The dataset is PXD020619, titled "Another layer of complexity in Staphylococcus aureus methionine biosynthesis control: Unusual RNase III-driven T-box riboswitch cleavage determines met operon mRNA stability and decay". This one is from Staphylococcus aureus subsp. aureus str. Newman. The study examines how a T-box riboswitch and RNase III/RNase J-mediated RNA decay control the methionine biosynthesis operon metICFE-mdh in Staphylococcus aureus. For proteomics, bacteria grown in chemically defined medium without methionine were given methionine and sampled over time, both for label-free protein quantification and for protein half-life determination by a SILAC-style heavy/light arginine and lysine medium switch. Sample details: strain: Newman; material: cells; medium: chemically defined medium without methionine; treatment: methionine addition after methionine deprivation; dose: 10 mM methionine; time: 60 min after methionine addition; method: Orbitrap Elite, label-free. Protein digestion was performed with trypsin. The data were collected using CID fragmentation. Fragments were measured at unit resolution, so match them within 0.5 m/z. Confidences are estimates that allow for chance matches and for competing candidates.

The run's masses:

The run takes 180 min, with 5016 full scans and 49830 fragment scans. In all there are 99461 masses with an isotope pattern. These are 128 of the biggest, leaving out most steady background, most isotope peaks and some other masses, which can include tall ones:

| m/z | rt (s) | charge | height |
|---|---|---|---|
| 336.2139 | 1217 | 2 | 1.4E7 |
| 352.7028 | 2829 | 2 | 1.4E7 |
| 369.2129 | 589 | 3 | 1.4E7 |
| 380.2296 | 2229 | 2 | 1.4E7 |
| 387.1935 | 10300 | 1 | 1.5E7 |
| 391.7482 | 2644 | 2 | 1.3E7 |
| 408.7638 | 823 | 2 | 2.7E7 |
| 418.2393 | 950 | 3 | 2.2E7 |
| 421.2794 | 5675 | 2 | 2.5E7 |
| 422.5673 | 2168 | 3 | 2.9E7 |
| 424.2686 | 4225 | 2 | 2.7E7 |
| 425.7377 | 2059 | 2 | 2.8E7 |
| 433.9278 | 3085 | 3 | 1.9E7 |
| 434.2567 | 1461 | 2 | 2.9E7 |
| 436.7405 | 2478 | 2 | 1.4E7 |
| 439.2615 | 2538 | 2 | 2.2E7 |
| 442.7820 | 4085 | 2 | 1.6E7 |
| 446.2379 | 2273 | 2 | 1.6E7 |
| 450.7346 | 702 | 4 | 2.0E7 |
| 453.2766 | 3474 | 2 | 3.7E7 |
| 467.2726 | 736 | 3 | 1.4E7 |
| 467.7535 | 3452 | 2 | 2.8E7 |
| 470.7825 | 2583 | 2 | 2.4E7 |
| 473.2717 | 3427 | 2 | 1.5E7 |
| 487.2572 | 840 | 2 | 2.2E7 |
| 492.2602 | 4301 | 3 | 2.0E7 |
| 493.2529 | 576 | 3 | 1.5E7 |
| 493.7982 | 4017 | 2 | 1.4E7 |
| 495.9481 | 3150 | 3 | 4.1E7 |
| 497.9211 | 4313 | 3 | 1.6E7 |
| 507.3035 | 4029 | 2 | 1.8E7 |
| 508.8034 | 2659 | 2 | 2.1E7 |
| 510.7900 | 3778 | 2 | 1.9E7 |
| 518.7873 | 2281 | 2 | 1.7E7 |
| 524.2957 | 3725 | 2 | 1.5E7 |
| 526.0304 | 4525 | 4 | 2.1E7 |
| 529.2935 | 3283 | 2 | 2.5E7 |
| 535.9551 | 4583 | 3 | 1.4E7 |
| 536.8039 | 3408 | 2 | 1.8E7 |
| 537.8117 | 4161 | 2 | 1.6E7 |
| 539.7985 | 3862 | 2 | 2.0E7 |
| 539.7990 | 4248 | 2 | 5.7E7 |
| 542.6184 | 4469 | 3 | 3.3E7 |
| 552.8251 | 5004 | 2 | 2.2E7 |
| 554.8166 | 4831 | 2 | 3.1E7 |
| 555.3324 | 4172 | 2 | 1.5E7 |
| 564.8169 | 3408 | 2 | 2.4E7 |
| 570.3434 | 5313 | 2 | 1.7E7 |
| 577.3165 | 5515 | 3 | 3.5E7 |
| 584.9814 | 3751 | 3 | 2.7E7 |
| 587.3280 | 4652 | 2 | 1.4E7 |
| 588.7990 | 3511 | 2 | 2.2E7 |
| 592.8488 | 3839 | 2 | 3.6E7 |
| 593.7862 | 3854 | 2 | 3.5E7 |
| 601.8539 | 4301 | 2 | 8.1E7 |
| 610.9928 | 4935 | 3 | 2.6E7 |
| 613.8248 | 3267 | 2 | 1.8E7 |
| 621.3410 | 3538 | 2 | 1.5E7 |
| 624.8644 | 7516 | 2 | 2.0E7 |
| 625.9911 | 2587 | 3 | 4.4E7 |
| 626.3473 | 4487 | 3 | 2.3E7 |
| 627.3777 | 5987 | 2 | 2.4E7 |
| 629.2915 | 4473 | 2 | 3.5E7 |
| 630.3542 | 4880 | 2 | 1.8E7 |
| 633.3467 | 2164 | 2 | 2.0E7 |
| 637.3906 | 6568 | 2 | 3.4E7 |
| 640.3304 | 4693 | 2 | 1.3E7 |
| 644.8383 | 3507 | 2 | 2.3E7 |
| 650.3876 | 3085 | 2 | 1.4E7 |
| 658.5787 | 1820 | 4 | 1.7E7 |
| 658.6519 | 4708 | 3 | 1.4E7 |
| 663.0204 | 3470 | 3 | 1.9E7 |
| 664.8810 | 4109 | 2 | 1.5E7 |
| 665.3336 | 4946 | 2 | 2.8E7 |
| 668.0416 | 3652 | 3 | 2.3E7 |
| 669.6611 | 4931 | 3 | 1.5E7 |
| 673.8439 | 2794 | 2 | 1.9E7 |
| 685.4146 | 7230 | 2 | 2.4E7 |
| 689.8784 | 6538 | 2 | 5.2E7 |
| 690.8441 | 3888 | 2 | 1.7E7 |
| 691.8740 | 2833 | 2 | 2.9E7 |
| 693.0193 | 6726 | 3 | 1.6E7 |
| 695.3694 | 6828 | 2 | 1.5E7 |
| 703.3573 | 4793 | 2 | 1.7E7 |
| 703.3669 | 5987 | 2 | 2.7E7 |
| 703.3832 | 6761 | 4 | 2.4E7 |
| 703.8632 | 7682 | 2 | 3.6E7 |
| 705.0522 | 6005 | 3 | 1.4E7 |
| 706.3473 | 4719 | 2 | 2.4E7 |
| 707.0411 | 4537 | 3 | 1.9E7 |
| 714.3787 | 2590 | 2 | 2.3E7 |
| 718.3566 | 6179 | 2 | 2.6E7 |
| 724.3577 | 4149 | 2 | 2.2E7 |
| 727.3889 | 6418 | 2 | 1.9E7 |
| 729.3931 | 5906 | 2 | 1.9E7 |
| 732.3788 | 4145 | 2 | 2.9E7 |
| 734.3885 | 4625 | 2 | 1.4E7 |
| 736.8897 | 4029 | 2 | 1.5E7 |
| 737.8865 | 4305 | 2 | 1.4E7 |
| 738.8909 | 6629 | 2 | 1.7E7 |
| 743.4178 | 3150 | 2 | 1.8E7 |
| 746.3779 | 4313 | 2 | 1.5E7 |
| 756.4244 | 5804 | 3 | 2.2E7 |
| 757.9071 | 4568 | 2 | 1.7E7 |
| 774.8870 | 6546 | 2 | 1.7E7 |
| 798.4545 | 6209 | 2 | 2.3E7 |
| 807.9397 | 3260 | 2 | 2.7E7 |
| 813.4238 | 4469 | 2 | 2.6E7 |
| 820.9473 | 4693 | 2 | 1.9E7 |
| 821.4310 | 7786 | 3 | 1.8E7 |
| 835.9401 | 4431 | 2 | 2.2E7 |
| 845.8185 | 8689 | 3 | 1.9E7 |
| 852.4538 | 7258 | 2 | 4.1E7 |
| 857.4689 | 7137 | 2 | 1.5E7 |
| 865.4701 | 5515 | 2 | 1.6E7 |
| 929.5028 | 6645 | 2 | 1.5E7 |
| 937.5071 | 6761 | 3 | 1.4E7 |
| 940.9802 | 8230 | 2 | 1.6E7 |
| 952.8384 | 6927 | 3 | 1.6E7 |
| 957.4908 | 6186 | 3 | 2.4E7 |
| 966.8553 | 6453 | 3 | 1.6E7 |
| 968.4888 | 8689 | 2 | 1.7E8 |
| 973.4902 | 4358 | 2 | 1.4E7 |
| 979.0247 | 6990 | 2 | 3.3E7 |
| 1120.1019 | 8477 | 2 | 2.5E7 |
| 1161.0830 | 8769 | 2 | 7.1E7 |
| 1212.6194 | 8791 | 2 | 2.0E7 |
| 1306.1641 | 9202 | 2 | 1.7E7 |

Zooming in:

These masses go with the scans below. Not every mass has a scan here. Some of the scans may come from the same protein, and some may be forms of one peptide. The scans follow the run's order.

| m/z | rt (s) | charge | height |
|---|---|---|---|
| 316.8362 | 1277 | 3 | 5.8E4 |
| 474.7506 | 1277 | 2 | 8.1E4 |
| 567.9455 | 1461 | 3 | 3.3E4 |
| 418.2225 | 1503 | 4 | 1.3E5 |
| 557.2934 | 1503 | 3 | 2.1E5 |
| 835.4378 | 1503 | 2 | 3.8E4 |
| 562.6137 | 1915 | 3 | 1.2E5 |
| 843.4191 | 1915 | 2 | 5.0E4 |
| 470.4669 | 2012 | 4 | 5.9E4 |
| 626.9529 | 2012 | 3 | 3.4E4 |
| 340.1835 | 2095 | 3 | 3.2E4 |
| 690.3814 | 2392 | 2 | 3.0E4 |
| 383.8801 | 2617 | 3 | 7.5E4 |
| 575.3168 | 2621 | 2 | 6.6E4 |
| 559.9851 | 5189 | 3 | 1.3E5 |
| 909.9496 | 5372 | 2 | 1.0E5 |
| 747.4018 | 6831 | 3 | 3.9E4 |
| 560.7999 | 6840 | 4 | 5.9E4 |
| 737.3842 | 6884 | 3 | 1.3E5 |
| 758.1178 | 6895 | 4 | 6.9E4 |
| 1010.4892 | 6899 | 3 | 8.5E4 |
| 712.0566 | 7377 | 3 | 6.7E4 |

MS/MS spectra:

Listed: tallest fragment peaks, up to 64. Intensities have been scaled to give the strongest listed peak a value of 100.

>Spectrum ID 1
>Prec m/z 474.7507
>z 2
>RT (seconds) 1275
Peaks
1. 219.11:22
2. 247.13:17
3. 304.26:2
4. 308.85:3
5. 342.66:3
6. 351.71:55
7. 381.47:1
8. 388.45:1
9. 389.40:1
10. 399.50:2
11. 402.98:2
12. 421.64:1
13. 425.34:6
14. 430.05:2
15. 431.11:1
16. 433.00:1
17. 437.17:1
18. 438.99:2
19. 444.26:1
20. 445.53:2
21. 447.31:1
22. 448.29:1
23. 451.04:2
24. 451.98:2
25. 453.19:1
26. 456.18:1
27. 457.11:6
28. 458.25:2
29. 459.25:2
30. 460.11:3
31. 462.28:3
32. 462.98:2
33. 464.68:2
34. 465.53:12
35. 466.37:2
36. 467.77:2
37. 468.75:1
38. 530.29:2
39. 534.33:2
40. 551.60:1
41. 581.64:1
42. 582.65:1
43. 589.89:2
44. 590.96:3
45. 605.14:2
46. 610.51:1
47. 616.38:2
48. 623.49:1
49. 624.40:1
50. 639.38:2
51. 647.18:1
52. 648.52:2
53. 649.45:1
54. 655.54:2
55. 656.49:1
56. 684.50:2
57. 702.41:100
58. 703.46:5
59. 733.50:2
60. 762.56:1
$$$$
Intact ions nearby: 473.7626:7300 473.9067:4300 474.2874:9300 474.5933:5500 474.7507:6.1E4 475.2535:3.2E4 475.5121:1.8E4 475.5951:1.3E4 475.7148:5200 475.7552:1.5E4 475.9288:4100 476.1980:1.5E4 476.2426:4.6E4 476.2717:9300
Ranking:
1. VFPSHFSK 95%
Peak labels: 702.41 y6; 351.71 y6(2+); 425.34 y7(2+); 247.13 b2; 219.11 a2; 465.53 prec-H2O(2+); 703.46 y6 13C

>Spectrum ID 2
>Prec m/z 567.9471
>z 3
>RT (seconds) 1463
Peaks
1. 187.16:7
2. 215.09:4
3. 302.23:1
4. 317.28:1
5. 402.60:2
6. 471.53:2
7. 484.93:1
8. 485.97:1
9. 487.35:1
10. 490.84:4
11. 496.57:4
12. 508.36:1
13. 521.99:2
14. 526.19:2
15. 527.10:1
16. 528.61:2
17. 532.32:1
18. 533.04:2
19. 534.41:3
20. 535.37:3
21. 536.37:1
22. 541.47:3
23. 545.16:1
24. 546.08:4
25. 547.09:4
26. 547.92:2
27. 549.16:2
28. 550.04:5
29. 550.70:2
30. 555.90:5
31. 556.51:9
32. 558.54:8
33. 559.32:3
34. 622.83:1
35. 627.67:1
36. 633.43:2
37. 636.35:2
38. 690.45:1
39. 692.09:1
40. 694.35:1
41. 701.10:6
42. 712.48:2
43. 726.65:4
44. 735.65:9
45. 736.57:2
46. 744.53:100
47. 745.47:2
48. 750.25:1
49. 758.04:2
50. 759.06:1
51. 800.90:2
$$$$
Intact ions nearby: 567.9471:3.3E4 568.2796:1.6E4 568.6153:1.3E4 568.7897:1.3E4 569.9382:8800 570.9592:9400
Ranking:
1. TLSEQTTHNGPLM[Oxidation]TR 99%
Peak labels: 471.53 y8(2+); 636.35 y11(2+); 701.10 y12(2+); 744.53 y13(2+); 534.41 y14(3+); 215.09 b2; 735.65 y13-H2O(2+); 187.16 a2

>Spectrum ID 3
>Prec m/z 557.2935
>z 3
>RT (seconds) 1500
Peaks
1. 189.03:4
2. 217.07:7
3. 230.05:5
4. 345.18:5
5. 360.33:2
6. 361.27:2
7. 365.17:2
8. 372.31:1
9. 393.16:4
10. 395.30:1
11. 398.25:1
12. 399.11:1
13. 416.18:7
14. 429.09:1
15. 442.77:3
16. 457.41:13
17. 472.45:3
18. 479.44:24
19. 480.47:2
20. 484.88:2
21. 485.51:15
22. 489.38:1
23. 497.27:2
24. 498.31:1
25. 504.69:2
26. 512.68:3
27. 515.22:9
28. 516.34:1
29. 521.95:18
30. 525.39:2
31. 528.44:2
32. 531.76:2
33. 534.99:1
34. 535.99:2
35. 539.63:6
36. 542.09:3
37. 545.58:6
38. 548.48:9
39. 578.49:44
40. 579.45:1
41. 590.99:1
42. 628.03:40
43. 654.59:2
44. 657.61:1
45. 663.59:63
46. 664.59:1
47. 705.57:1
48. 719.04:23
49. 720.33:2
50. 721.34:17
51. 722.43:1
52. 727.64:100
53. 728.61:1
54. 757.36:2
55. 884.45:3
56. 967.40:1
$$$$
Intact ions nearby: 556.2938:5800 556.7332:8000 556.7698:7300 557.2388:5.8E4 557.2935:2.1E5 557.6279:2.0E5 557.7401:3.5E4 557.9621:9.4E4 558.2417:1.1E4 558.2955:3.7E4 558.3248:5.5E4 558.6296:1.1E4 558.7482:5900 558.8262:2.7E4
Ranking:
1. SEQAVIEGHPLHPGAK 99%
Peak labels: 457.41 y9(2+); 521.95 y10(2+); 578.49 y11(2+); 628.03 y12(2+); 663.59 y13(2+); 727.64 y14(2+); 485.51 y14(3+); 217.07 b2; 345.18 b3; 416.18 b4; 515.22 b5; 497.27 b5-H2O; 189.03 a2; 516.34 b5 13C

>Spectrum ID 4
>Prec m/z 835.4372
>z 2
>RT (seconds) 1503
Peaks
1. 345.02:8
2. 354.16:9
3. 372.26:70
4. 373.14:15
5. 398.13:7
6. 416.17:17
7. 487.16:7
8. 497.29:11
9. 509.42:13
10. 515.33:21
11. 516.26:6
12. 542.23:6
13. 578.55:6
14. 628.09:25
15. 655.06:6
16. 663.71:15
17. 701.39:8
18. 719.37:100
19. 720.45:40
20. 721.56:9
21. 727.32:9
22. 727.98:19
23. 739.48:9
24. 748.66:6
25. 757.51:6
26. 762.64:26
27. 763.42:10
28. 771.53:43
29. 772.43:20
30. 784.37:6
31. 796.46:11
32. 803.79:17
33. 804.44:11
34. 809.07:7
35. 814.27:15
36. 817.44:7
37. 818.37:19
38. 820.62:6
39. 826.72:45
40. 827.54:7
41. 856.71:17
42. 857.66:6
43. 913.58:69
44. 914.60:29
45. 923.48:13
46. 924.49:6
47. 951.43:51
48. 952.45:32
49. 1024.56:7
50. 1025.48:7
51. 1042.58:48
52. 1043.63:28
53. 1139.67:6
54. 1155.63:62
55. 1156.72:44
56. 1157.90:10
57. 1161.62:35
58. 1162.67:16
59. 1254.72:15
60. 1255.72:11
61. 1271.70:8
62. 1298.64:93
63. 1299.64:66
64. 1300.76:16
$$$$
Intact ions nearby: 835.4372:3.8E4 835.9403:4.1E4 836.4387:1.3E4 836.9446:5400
Same neutral mass as scan 3, at another charge and at about the same time. The peaks in common include scan 3's b3, b4, b5, y11(2+), y12(2+) and y13(2+).
Ranking:
1. SEQAVIEGHPLHPGAK 99%
Peak labels: 372.26 y4; 509.42 y5; 719.37 y7; 913.58 y9; 1042.58 y10; 1155.63 y11; 578.55 y11(2+); 1254.72 y12; 628.09 y12(2+); 663.71 y13(2+); 345.02 b3; 416.17 b4; 515.33 b5; 757.51 b7; 814.27 b8; 951.43 b9; 1161.62 b11; 1298.64 b12; 762.64 b15(2+); 354.16 y4-H2O; 701.39 y7-H2O; 1024.56 y10-H2O; 398.13 b4-H2O; 497.29 b5-H2O; 739.48 b7-H2O; 796.46 b8-H2O; 487.16 a5; 923.48 a9; 727.32 y14(2+) or b14(2+); 826.72 prec-H2O(2+); 373.14 y4 13C; 516.26 b5 13C; 720.45 y7 13C; 914.60 y9 13C; 952.45 b9 13C; 1043.63 y10 13C; 1156.72 y11 13C; 1162.67 b11 13C; 1255.72 y12 13C; 1299.64 b12 13C

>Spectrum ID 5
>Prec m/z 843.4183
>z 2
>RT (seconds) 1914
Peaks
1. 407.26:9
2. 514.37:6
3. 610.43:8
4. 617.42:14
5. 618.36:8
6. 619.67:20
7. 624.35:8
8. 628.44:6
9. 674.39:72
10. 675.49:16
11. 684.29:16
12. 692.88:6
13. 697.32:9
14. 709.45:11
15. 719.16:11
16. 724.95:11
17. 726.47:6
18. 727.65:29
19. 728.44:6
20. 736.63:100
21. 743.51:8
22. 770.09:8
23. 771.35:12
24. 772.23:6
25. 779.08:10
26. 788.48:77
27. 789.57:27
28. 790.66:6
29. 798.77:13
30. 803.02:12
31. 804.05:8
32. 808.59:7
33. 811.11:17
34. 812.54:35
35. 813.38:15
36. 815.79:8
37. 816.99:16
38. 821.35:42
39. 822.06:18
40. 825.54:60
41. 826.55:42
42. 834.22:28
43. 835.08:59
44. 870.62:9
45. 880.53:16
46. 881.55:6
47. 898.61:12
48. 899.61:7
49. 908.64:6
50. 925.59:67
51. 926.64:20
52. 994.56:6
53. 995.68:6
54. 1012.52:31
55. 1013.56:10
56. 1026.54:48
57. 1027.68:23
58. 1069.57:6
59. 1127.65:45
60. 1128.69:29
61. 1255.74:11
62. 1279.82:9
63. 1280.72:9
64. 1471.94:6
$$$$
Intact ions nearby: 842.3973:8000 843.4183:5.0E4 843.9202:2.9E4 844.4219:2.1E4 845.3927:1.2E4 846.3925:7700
Compared with scan 2, the neutral mass is about 16.00 Da lighter. Moved by the same mass, divided by the ion's charge: that scan's y11(2+) to 628.44, y12(2+) to 692.88, y13(2+) to 736.63.
Ranking:
1. TLSEQTTHNGPLMTR 99%
Peak labels: 407.26 y3; 617.42 y5; 674.39 y6; 788.48 y7; 925.59 y8; 1026.54 y9; 1127.65 y10; 1255.74 y11; 628.44 y11(2+); 692.88 y12(2+); 736.63 y13(2+); 898.61 b8; 1012.52 b9; 1069.57 b10; 1279.82 b12; 771.35 y7-NH3; 908.64 y8-NH3; 743.51 b7-H2O; 880.53 b8-H2O; 994.56 b9-H2O; 675.49 y6 13C; 772.23 y7-NH3 13C; 789.57 y7 13C; 899.61 b8 13C; 926.64 y8 13C; 1013.56 b9 13C; 1027.68 y9 13C; 1128.69 y10 13C; 1280.72 b12 13C

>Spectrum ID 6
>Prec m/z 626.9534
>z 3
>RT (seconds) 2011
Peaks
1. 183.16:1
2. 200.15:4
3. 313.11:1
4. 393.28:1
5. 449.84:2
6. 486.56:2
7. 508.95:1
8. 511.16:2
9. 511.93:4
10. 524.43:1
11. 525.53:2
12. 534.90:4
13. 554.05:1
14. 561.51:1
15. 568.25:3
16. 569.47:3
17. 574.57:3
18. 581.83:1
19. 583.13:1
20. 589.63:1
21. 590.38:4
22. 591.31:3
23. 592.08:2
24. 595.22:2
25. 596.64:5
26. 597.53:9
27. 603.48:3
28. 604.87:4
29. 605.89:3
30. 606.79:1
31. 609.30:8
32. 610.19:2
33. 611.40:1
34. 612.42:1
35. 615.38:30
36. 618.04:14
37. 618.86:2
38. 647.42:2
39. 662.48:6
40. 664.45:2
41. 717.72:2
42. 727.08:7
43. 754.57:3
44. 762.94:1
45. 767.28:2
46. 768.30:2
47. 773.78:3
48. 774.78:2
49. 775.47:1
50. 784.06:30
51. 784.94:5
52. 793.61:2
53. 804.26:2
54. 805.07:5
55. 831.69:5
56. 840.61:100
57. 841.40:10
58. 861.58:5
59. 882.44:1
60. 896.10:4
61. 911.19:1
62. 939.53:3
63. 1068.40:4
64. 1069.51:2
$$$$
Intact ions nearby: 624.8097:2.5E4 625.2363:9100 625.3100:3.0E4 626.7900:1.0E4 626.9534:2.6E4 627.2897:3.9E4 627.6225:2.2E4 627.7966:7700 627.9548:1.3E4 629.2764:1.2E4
Ranking:
1. AQLNEMGYSTSHFHEK 99%
Peak labels: 568.25 y9(2+); 662.48 y11(2+); 784.06 y13(2+); 840.61 y14(2+); 200.15 b2

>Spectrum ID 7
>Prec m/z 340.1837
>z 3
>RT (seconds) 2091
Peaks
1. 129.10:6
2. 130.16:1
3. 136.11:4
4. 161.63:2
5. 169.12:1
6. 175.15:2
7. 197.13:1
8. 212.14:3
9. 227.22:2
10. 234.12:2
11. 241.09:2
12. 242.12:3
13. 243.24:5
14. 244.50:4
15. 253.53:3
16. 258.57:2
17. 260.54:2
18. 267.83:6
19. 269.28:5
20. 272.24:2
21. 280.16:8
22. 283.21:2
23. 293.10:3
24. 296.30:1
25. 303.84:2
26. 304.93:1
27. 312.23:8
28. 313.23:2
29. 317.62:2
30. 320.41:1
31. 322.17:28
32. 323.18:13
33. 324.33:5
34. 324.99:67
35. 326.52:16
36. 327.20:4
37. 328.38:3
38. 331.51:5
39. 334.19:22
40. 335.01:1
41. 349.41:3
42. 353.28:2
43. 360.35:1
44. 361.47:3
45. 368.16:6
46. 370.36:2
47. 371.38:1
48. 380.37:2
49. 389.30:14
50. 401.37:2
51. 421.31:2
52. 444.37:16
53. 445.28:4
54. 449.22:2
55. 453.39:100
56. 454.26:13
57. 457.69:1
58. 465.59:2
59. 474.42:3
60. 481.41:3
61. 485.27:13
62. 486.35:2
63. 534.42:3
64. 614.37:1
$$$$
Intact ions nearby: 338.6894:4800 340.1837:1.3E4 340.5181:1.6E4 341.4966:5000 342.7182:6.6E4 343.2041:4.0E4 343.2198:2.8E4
Ranking:
1. IKYEYFR 99%
Peak labels: 322.17 y2; 485.27 y3; 389.30 y5(2+); 453.39 y6(2+); 242.12 b2; 534.42 b4; 267.83 b4(2+); 349.41 b5(2+); 444.37 y6-H2O(2+); 334.19 prec-H2O(3+); 136.11 Imm-Y; 486.35 y3 13C

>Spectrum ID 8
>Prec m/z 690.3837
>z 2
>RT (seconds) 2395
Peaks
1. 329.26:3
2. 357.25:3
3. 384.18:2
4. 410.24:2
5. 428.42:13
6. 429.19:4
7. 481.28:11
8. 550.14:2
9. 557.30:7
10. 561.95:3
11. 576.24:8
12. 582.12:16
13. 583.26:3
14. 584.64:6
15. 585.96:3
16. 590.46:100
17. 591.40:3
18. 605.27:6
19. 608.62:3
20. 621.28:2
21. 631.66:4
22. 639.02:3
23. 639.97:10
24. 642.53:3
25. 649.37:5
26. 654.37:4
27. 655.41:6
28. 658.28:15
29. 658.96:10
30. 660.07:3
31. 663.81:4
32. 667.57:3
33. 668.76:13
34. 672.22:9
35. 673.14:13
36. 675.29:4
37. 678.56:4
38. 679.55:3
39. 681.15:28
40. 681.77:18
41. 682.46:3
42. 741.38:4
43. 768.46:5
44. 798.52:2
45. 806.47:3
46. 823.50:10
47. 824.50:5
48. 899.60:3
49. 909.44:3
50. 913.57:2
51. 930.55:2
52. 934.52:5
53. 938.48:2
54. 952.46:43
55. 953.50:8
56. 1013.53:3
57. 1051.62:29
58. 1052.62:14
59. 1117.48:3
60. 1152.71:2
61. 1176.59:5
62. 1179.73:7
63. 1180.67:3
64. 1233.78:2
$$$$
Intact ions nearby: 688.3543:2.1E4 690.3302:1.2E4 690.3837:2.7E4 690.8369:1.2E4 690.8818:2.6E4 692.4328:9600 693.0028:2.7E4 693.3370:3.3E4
Ranking:
1. TVKVEQLTGGYGK 99%
Peak labels: 481.28 y5; 823.50 y8; 952.46 y9; 1051.62 y10; 1179.73 y11; 590.46 y11(2+); 639.97 y12(2+); 329.26 b3; 428.42 b4; 557.30 b5; 798.52 b7; 899.60 b8; 1013.53 b10; 1176.59 b11; 1233.78 b12; 806.47 y8-NH3; 934.52 y9-H2O; 410.24 b4-H2O; 667.57 b6-H2O; 681.15 prec-H2O(2+); 824.50 y8 13C; 953.50 y9 13C; 1052.62 y10 13C; 1180.67 y11 13C

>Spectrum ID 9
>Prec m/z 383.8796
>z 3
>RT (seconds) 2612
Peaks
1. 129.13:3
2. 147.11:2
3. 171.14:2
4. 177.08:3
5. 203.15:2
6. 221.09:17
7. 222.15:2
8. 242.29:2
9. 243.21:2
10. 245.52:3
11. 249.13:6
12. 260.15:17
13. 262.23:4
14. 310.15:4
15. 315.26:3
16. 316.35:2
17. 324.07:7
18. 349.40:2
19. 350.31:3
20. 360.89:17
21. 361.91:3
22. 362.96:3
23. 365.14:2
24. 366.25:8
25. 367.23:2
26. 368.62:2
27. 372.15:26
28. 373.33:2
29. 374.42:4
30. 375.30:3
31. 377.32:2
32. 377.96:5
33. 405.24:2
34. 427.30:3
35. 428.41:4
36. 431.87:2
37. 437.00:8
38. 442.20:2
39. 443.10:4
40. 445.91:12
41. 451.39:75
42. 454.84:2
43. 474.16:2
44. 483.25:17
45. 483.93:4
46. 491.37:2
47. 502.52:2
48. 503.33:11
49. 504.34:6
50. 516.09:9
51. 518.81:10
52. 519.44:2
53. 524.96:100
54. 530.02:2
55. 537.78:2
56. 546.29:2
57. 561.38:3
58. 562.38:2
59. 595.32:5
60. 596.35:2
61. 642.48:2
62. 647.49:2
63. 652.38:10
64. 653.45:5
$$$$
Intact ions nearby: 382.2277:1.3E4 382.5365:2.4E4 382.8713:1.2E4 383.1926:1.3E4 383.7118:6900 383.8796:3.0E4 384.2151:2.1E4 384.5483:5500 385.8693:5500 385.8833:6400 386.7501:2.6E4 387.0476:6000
Ranking:
1. TFRLENELK 99%
Peak labels: 147.11 y1; 260.15 y2; 503.33 y4; 451.39 y7(2+); 524.96 y8(2+); 249.13 b2; 647.49 b5; 445.91 b7(2+); 221.09 a2; 377.32 a3; 372.15 y3-NH3 or b6-H2O(2+); 516.09 y8-H2O(2+) or y8-NH3(2+)

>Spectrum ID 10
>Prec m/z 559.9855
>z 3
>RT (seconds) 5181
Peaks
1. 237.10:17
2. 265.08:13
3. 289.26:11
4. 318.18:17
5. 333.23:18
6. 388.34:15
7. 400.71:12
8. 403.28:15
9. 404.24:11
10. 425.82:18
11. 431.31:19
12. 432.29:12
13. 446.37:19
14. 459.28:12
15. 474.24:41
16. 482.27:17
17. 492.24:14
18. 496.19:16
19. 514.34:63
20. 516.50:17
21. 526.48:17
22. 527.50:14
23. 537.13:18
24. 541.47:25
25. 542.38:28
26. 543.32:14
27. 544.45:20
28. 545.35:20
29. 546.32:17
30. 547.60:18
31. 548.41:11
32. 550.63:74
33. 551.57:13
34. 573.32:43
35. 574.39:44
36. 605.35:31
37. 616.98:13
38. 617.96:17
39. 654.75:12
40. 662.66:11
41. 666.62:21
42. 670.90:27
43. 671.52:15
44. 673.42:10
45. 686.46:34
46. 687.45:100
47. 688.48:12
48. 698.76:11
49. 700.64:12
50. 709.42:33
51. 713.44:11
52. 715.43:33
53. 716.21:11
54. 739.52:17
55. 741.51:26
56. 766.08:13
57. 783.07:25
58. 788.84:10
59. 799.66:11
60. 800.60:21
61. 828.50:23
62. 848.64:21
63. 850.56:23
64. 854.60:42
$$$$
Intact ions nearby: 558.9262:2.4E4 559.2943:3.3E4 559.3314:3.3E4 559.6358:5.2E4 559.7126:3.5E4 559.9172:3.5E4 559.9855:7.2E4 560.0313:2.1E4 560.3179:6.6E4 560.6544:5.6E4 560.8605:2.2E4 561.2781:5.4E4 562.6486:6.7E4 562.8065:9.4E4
Ranking:
1. LSKEEQLYQLIVSK 99%
Peak labels: 333.23 y3; 446.37 y4; 687.45 y6; 850.56 y7; 425.82 y7(2+); 482.27 y8(2+); 739.52 y12(2+); 783.07 y13(2+); 715.43 b6; 828.50 b7; 616.98 b10(2+); 673.42 b11(2+); 542.38 y5-NH3; 688.48 y6 13C

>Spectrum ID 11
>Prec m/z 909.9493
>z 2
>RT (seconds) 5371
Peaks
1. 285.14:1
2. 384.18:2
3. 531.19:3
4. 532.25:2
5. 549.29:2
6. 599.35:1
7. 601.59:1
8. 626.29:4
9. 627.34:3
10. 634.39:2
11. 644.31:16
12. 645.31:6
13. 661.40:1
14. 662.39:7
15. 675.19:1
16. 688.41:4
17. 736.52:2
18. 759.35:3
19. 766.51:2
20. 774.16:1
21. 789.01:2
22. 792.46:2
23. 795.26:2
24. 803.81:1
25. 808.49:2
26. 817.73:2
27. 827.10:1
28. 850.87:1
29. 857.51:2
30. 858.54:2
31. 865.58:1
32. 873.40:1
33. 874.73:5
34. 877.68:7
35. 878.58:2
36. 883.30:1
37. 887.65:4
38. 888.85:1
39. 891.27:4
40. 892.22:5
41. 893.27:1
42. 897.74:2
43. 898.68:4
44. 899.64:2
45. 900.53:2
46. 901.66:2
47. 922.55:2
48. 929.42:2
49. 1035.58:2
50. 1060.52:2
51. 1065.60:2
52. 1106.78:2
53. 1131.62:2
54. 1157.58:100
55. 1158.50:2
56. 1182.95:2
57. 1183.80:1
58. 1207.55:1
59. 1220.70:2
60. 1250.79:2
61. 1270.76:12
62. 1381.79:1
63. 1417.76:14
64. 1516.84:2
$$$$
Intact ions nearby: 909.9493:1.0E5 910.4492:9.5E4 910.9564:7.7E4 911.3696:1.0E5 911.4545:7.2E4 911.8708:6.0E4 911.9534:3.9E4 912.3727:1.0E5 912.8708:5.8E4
Ranking:
1. NTSVFIPSDVASYQYK 99%
Peak labels: 688.41 y5; 858.54 y7; 1157.58 y10; 1270.76 y11; 1417.76 y12; 1516.84 y13; 549.29 b5; 662.39 b6; 1131.62 b11; 384.18 b4-H2O; 644.31 b6-H2O; 634.39 a6; 1158.50 y10 13C

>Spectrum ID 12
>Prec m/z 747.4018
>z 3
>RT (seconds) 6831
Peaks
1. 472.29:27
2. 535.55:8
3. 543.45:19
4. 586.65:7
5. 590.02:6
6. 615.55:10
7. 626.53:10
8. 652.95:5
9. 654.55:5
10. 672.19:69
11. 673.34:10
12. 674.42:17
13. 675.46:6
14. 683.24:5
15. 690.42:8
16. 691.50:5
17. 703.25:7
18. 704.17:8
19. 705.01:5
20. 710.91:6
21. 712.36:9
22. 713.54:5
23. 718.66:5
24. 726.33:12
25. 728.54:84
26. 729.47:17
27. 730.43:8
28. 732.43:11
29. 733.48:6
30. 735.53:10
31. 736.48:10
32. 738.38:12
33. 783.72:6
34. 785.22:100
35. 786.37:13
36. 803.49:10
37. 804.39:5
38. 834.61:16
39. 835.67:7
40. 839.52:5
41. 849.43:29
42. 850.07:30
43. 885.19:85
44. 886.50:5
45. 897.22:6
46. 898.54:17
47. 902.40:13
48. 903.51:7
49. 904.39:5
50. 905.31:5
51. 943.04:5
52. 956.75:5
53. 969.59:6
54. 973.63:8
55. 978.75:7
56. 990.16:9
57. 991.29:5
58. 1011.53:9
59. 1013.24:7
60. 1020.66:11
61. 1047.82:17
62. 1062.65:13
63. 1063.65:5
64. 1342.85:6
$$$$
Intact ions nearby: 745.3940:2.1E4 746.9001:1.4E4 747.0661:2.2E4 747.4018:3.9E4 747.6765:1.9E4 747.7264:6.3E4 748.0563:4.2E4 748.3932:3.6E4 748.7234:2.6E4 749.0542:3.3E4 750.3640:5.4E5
Ranking:
1. VHHPNEILEC[Carbamidomethyl]ILIEAPDLK 90%
Peak labels: 472.29 y4; 543.45 y5; 898.54 y8; 1011.53 y9; 535.55 b9(2+); 615.55 b10(2+); 1342.85 b11; 728.54 b12(2+); 849.43 b14(2+); 885.19 b15(2+); 1047.82 b18(2+); 672.19 y6 or b11(2+); 785.22 b13(2+) or y7

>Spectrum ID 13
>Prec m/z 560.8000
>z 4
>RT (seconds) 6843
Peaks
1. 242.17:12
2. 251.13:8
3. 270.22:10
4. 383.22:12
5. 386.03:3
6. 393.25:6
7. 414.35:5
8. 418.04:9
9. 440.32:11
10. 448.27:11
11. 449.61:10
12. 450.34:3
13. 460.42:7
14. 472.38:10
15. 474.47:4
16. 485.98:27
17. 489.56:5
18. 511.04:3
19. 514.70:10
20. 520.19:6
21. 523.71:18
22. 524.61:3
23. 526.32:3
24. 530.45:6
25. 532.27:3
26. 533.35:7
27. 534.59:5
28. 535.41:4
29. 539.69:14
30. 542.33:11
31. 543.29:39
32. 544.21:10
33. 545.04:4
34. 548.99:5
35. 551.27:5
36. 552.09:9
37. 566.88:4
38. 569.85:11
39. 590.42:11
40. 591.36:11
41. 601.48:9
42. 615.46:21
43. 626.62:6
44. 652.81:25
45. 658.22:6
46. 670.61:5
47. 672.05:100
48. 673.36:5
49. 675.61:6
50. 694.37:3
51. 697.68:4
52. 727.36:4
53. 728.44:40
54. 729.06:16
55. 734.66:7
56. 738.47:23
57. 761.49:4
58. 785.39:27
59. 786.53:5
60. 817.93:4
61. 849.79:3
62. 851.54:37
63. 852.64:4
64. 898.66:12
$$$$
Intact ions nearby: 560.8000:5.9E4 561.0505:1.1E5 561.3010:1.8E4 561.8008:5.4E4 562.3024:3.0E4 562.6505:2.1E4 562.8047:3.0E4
Same neutral mass as scan 12, in a different charge state and at about the same time. Shared peaks include that scan's b10(2+), b12(2+), y4, y5 and y8.
Ranking:
1. VHHPNEILEC[Carbamidomethyl]ILIEAPDLK 90%
Peak labels: 472.38 y4; 543.29 y5; 785.39 y7; 898.66 y8; 615.46 b10(2+); 672.05 b11(2+); 728.44 b12(2+); 523.71 b13(3+); 590.42 b15(3+); 242.17 y2-H2O; 544.21 y5 13C; 786.53 y7 13C

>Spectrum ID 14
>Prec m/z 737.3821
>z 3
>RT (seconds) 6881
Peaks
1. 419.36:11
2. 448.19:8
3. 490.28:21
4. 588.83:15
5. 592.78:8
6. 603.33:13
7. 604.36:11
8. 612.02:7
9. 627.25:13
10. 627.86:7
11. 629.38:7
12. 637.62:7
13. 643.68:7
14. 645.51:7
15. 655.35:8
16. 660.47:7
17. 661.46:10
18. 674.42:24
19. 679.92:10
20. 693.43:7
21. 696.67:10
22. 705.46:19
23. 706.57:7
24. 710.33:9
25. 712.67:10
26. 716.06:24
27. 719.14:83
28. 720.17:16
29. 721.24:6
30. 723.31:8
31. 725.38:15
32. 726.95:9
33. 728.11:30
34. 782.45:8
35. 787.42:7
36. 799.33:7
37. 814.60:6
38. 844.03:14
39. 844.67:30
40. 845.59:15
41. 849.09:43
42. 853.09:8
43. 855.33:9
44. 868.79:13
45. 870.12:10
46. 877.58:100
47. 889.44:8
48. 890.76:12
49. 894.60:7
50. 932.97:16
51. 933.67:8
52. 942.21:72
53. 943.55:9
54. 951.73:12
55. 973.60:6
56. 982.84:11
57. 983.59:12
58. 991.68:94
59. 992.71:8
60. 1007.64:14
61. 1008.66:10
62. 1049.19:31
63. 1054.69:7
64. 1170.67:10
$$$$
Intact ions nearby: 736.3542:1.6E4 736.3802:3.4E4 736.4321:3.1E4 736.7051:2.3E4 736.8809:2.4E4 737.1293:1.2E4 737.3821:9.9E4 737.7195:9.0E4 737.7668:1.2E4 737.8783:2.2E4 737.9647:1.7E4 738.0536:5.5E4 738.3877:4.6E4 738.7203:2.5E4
Ranking:
1. IDVEGPFYIKDDITNTITR 99%
Peak labels: 490.28 y4; 705.46 y6; 588.83 y10(2+); 645.51 y11(2+); 726.95 y12(2+); 849.09 y14(2+); 877.58 y15(2+); 942.21 y16(2+); 991.68 y17(2+); 661.46 y17(3+); 1049.19 y18(2+); 933.67 y8 or y16-NH3(2+); 706.57 y6 13C

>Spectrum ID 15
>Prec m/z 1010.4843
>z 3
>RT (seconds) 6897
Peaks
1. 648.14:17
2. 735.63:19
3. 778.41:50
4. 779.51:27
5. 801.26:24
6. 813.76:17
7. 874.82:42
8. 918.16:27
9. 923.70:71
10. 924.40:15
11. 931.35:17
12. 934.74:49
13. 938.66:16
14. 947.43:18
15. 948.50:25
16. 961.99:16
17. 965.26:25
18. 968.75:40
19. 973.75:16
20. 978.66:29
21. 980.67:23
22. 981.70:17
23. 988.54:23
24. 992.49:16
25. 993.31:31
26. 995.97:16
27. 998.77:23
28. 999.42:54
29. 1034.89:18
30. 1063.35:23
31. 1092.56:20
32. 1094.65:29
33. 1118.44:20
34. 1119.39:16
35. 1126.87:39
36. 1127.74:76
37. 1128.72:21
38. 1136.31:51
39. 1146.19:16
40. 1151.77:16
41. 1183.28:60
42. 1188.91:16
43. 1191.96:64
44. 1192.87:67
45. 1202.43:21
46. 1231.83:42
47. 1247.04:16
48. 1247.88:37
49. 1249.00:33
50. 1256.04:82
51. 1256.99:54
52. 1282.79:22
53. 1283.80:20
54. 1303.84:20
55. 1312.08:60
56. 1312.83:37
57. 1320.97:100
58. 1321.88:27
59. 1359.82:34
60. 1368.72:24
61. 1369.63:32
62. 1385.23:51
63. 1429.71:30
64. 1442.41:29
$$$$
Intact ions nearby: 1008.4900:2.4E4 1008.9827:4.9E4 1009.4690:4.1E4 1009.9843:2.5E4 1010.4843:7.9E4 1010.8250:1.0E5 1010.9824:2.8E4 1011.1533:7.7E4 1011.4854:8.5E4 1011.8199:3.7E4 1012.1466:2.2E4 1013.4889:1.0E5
Ranking:
1. FNKEEQETYLFLQQHNSDWANIFK 99%
Peak labels: 778.41 y6; 980.67 y8; 1094.65 y9; 1231.83 y10; 1359.82 y11; 801.26 y13(2+); 874.82 y14(2+); 931.35 y15(2+); 1063.35 y17(2+); 1127.74 y18(2+); 1191.96 y19(2+); 1256.04 y20(2+); 1320.97 y21(2+); 923.70 y22(3+); 1282.79 b10; 1429.71 b11; 968.75 b15(2+); 1126.87 b18(2+); 813.76 b19(3+); 1312.08 b21(2+); 1368.72 b22(2+); 988.54 b8-H2O; 779.51 y6 13C; 981.70 y8 13C; 1283.80 b10 13C

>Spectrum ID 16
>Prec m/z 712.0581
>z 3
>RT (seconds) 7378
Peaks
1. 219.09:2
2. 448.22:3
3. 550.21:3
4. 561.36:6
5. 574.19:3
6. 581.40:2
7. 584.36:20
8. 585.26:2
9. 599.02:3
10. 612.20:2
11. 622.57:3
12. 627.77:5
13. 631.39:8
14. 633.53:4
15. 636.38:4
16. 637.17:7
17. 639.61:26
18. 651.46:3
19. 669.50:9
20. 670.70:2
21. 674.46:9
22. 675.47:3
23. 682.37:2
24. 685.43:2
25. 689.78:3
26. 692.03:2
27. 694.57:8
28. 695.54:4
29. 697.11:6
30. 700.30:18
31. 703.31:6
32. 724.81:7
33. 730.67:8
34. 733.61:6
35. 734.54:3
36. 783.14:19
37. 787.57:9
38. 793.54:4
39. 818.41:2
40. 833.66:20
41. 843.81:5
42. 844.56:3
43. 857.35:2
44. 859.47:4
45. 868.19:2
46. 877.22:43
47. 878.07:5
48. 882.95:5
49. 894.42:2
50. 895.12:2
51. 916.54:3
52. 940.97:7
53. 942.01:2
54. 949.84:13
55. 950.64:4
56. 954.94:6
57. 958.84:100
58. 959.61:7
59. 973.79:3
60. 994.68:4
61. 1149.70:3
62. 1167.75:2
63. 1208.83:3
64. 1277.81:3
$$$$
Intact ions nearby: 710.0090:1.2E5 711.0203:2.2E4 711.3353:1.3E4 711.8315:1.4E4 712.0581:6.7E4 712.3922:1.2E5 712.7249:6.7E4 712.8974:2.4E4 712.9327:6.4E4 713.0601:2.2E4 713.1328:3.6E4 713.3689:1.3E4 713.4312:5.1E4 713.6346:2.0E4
Ranking:
1. AFYSTVQNHLGELILTISK 99%
Peak labels: 448.22 y4; 561.36 y5; 916.54 y8; 973.79 y9; 733.61 y13(2+); 783.14 y14(2+); 833.66 y15(2+); 877.22 y16(2+); 958.84 y17(2+); 639.61 y17(3+); 219.09 b2; 581.40 b10(2+); 994.68 b18(2+); 669.50 y12(2+) or b6; 674.46 y6 or b12(2+); 787.57 y7 or b14(2+); 949.84 y17-H2O(2+) or y17-NH3(2+)

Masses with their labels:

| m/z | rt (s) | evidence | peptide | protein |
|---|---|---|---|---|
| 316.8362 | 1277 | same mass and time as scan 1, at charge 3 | VFPSHFSK | Uncharacterized protein (A0A0H3KHA5) |
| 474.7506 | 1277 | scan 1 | VFPSHFSK | Uncharacterized protein (A0A0H3KHA5) |
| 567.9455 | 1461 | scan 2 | TLSEQTTHNGPLM[Oxidation]TR | Aerobactin biosynthesis IucA/IucC family protein (A0A0H3K9S8) |
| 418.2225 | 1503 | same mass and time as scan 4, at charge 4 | SEQAVIEGHPLHPGAK | Aerobactin biosynthesis IucA/IucC family protein (A0A0H3K9S8) |
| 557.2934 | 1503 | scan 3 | SEQAVIEGHPLHPGAK | Aerobactin biosynthesis IucA/IucC family protein (A0A0H3K9S8) |
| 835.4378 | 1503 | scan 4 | SEQAVIEGHPLHPGAK | Aerobactin biosynthesis IucA/IucC family protein (A0A0H3K9S8) |
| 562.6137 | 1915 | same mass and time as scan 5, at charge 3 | TLSEQTTHNGPLMTR | Aerobactin biosynthesis IucA/IucC family protein (A0A0H3K9S8) |
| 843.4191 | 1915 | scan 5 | TLSEQTTHNGPLMTR | Aerobactin biosynthesis IucA/IucC family protein (A0A0H3K9S8) |
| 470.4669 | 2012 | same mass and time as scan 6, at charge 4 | AQLNEMGYSTSHFHEK | Aerobactin biosynthesis IucA/IucC family protein (A0A0H3K9S8) |
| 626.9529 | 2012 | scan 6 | AQLNEMGYSTSHFHEK | Aerobactin biosynthesis IucA/IucC family protein (A0A0H3K9S8) |
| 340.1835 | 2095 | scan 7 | IKYEYFR | mutL |
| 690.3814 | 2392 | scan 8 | TVKVEQLTGGYGK | Uncharacterized protein (A0A0H3KHA5) |
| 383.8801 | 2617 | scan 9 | TFRLENELK | Uncharacterized protein (A0A0H3KHA5) |
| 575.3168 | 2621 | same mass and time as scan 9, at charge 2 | TFRLENELK | Uncharacterized protein (A0A0H3KHA5) |
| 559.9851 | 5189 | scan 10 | LSKEEQLYQLIVSK | mutL |
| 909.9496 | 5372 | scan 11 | NTSVFIPSDVASYQYK | dinG |
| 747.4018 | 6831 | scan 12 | VHHPNEILEC[Carbamidomethyl]ILIEAPDLK | Aerobactin biosynthesis IucA/IucC family protein (A0A0H3K9S8) |
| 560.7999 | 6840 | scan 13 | VHHPNEILEC[Carbamidomethyl]ILIEAPDLK | Aerobactin biosynthesis IucA/IucC family protein (A0A0H3K9S8) |
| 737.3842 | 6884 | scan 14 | IDVEGPFYIKDDITNTITR | Aerobactin biosynthesis IucA/IucC family protein (A0A0H3K9S8) |
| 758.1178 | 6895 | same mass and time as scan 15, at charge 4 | FNKEEQETYLFLQQHNSDWANIFK | Aerobactin biosynthesis IucA/IucC family protein (A0A0H3K9S8) |
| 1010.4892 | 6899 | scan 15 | FNKEEQETYLFLQQHNSDWANIFK | Aerobactin biosynthesis IucA/IucC family protein (A0A0H3K9S8) |
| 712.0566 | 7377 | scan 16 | AFYSTVQNHLGELILTISK | Aerobactin biosynthesis IucA/IucC family protein (A0A0H3K9S8) |

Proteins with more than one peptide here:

- Scans 1, 8 and 9: 3 peptides of Uncharacterized protein (NWMN_1728, A0A0H3KHA5). These scans cover residues 2-14 and 120-136 of its 246 residues.
- Scans 2, 3, 4, 5, 6, 12, 13, 14, 15 and 16: 7 peptides of Aerobactin biosynthesis IucA/IucC family protein (NWMN_2082, A0A0H3K9S8). These scans cover residues 14-37, 110-147, 197-212, 352-366, 526-541 and 556-574 of its 658 residues.
- Scans 7 and 10: 2 peptides of DNA mismatch repair protein MutL (mutL, A6QGJ5). These scans cover residues 307-320 and 512-518 of its 669 residues.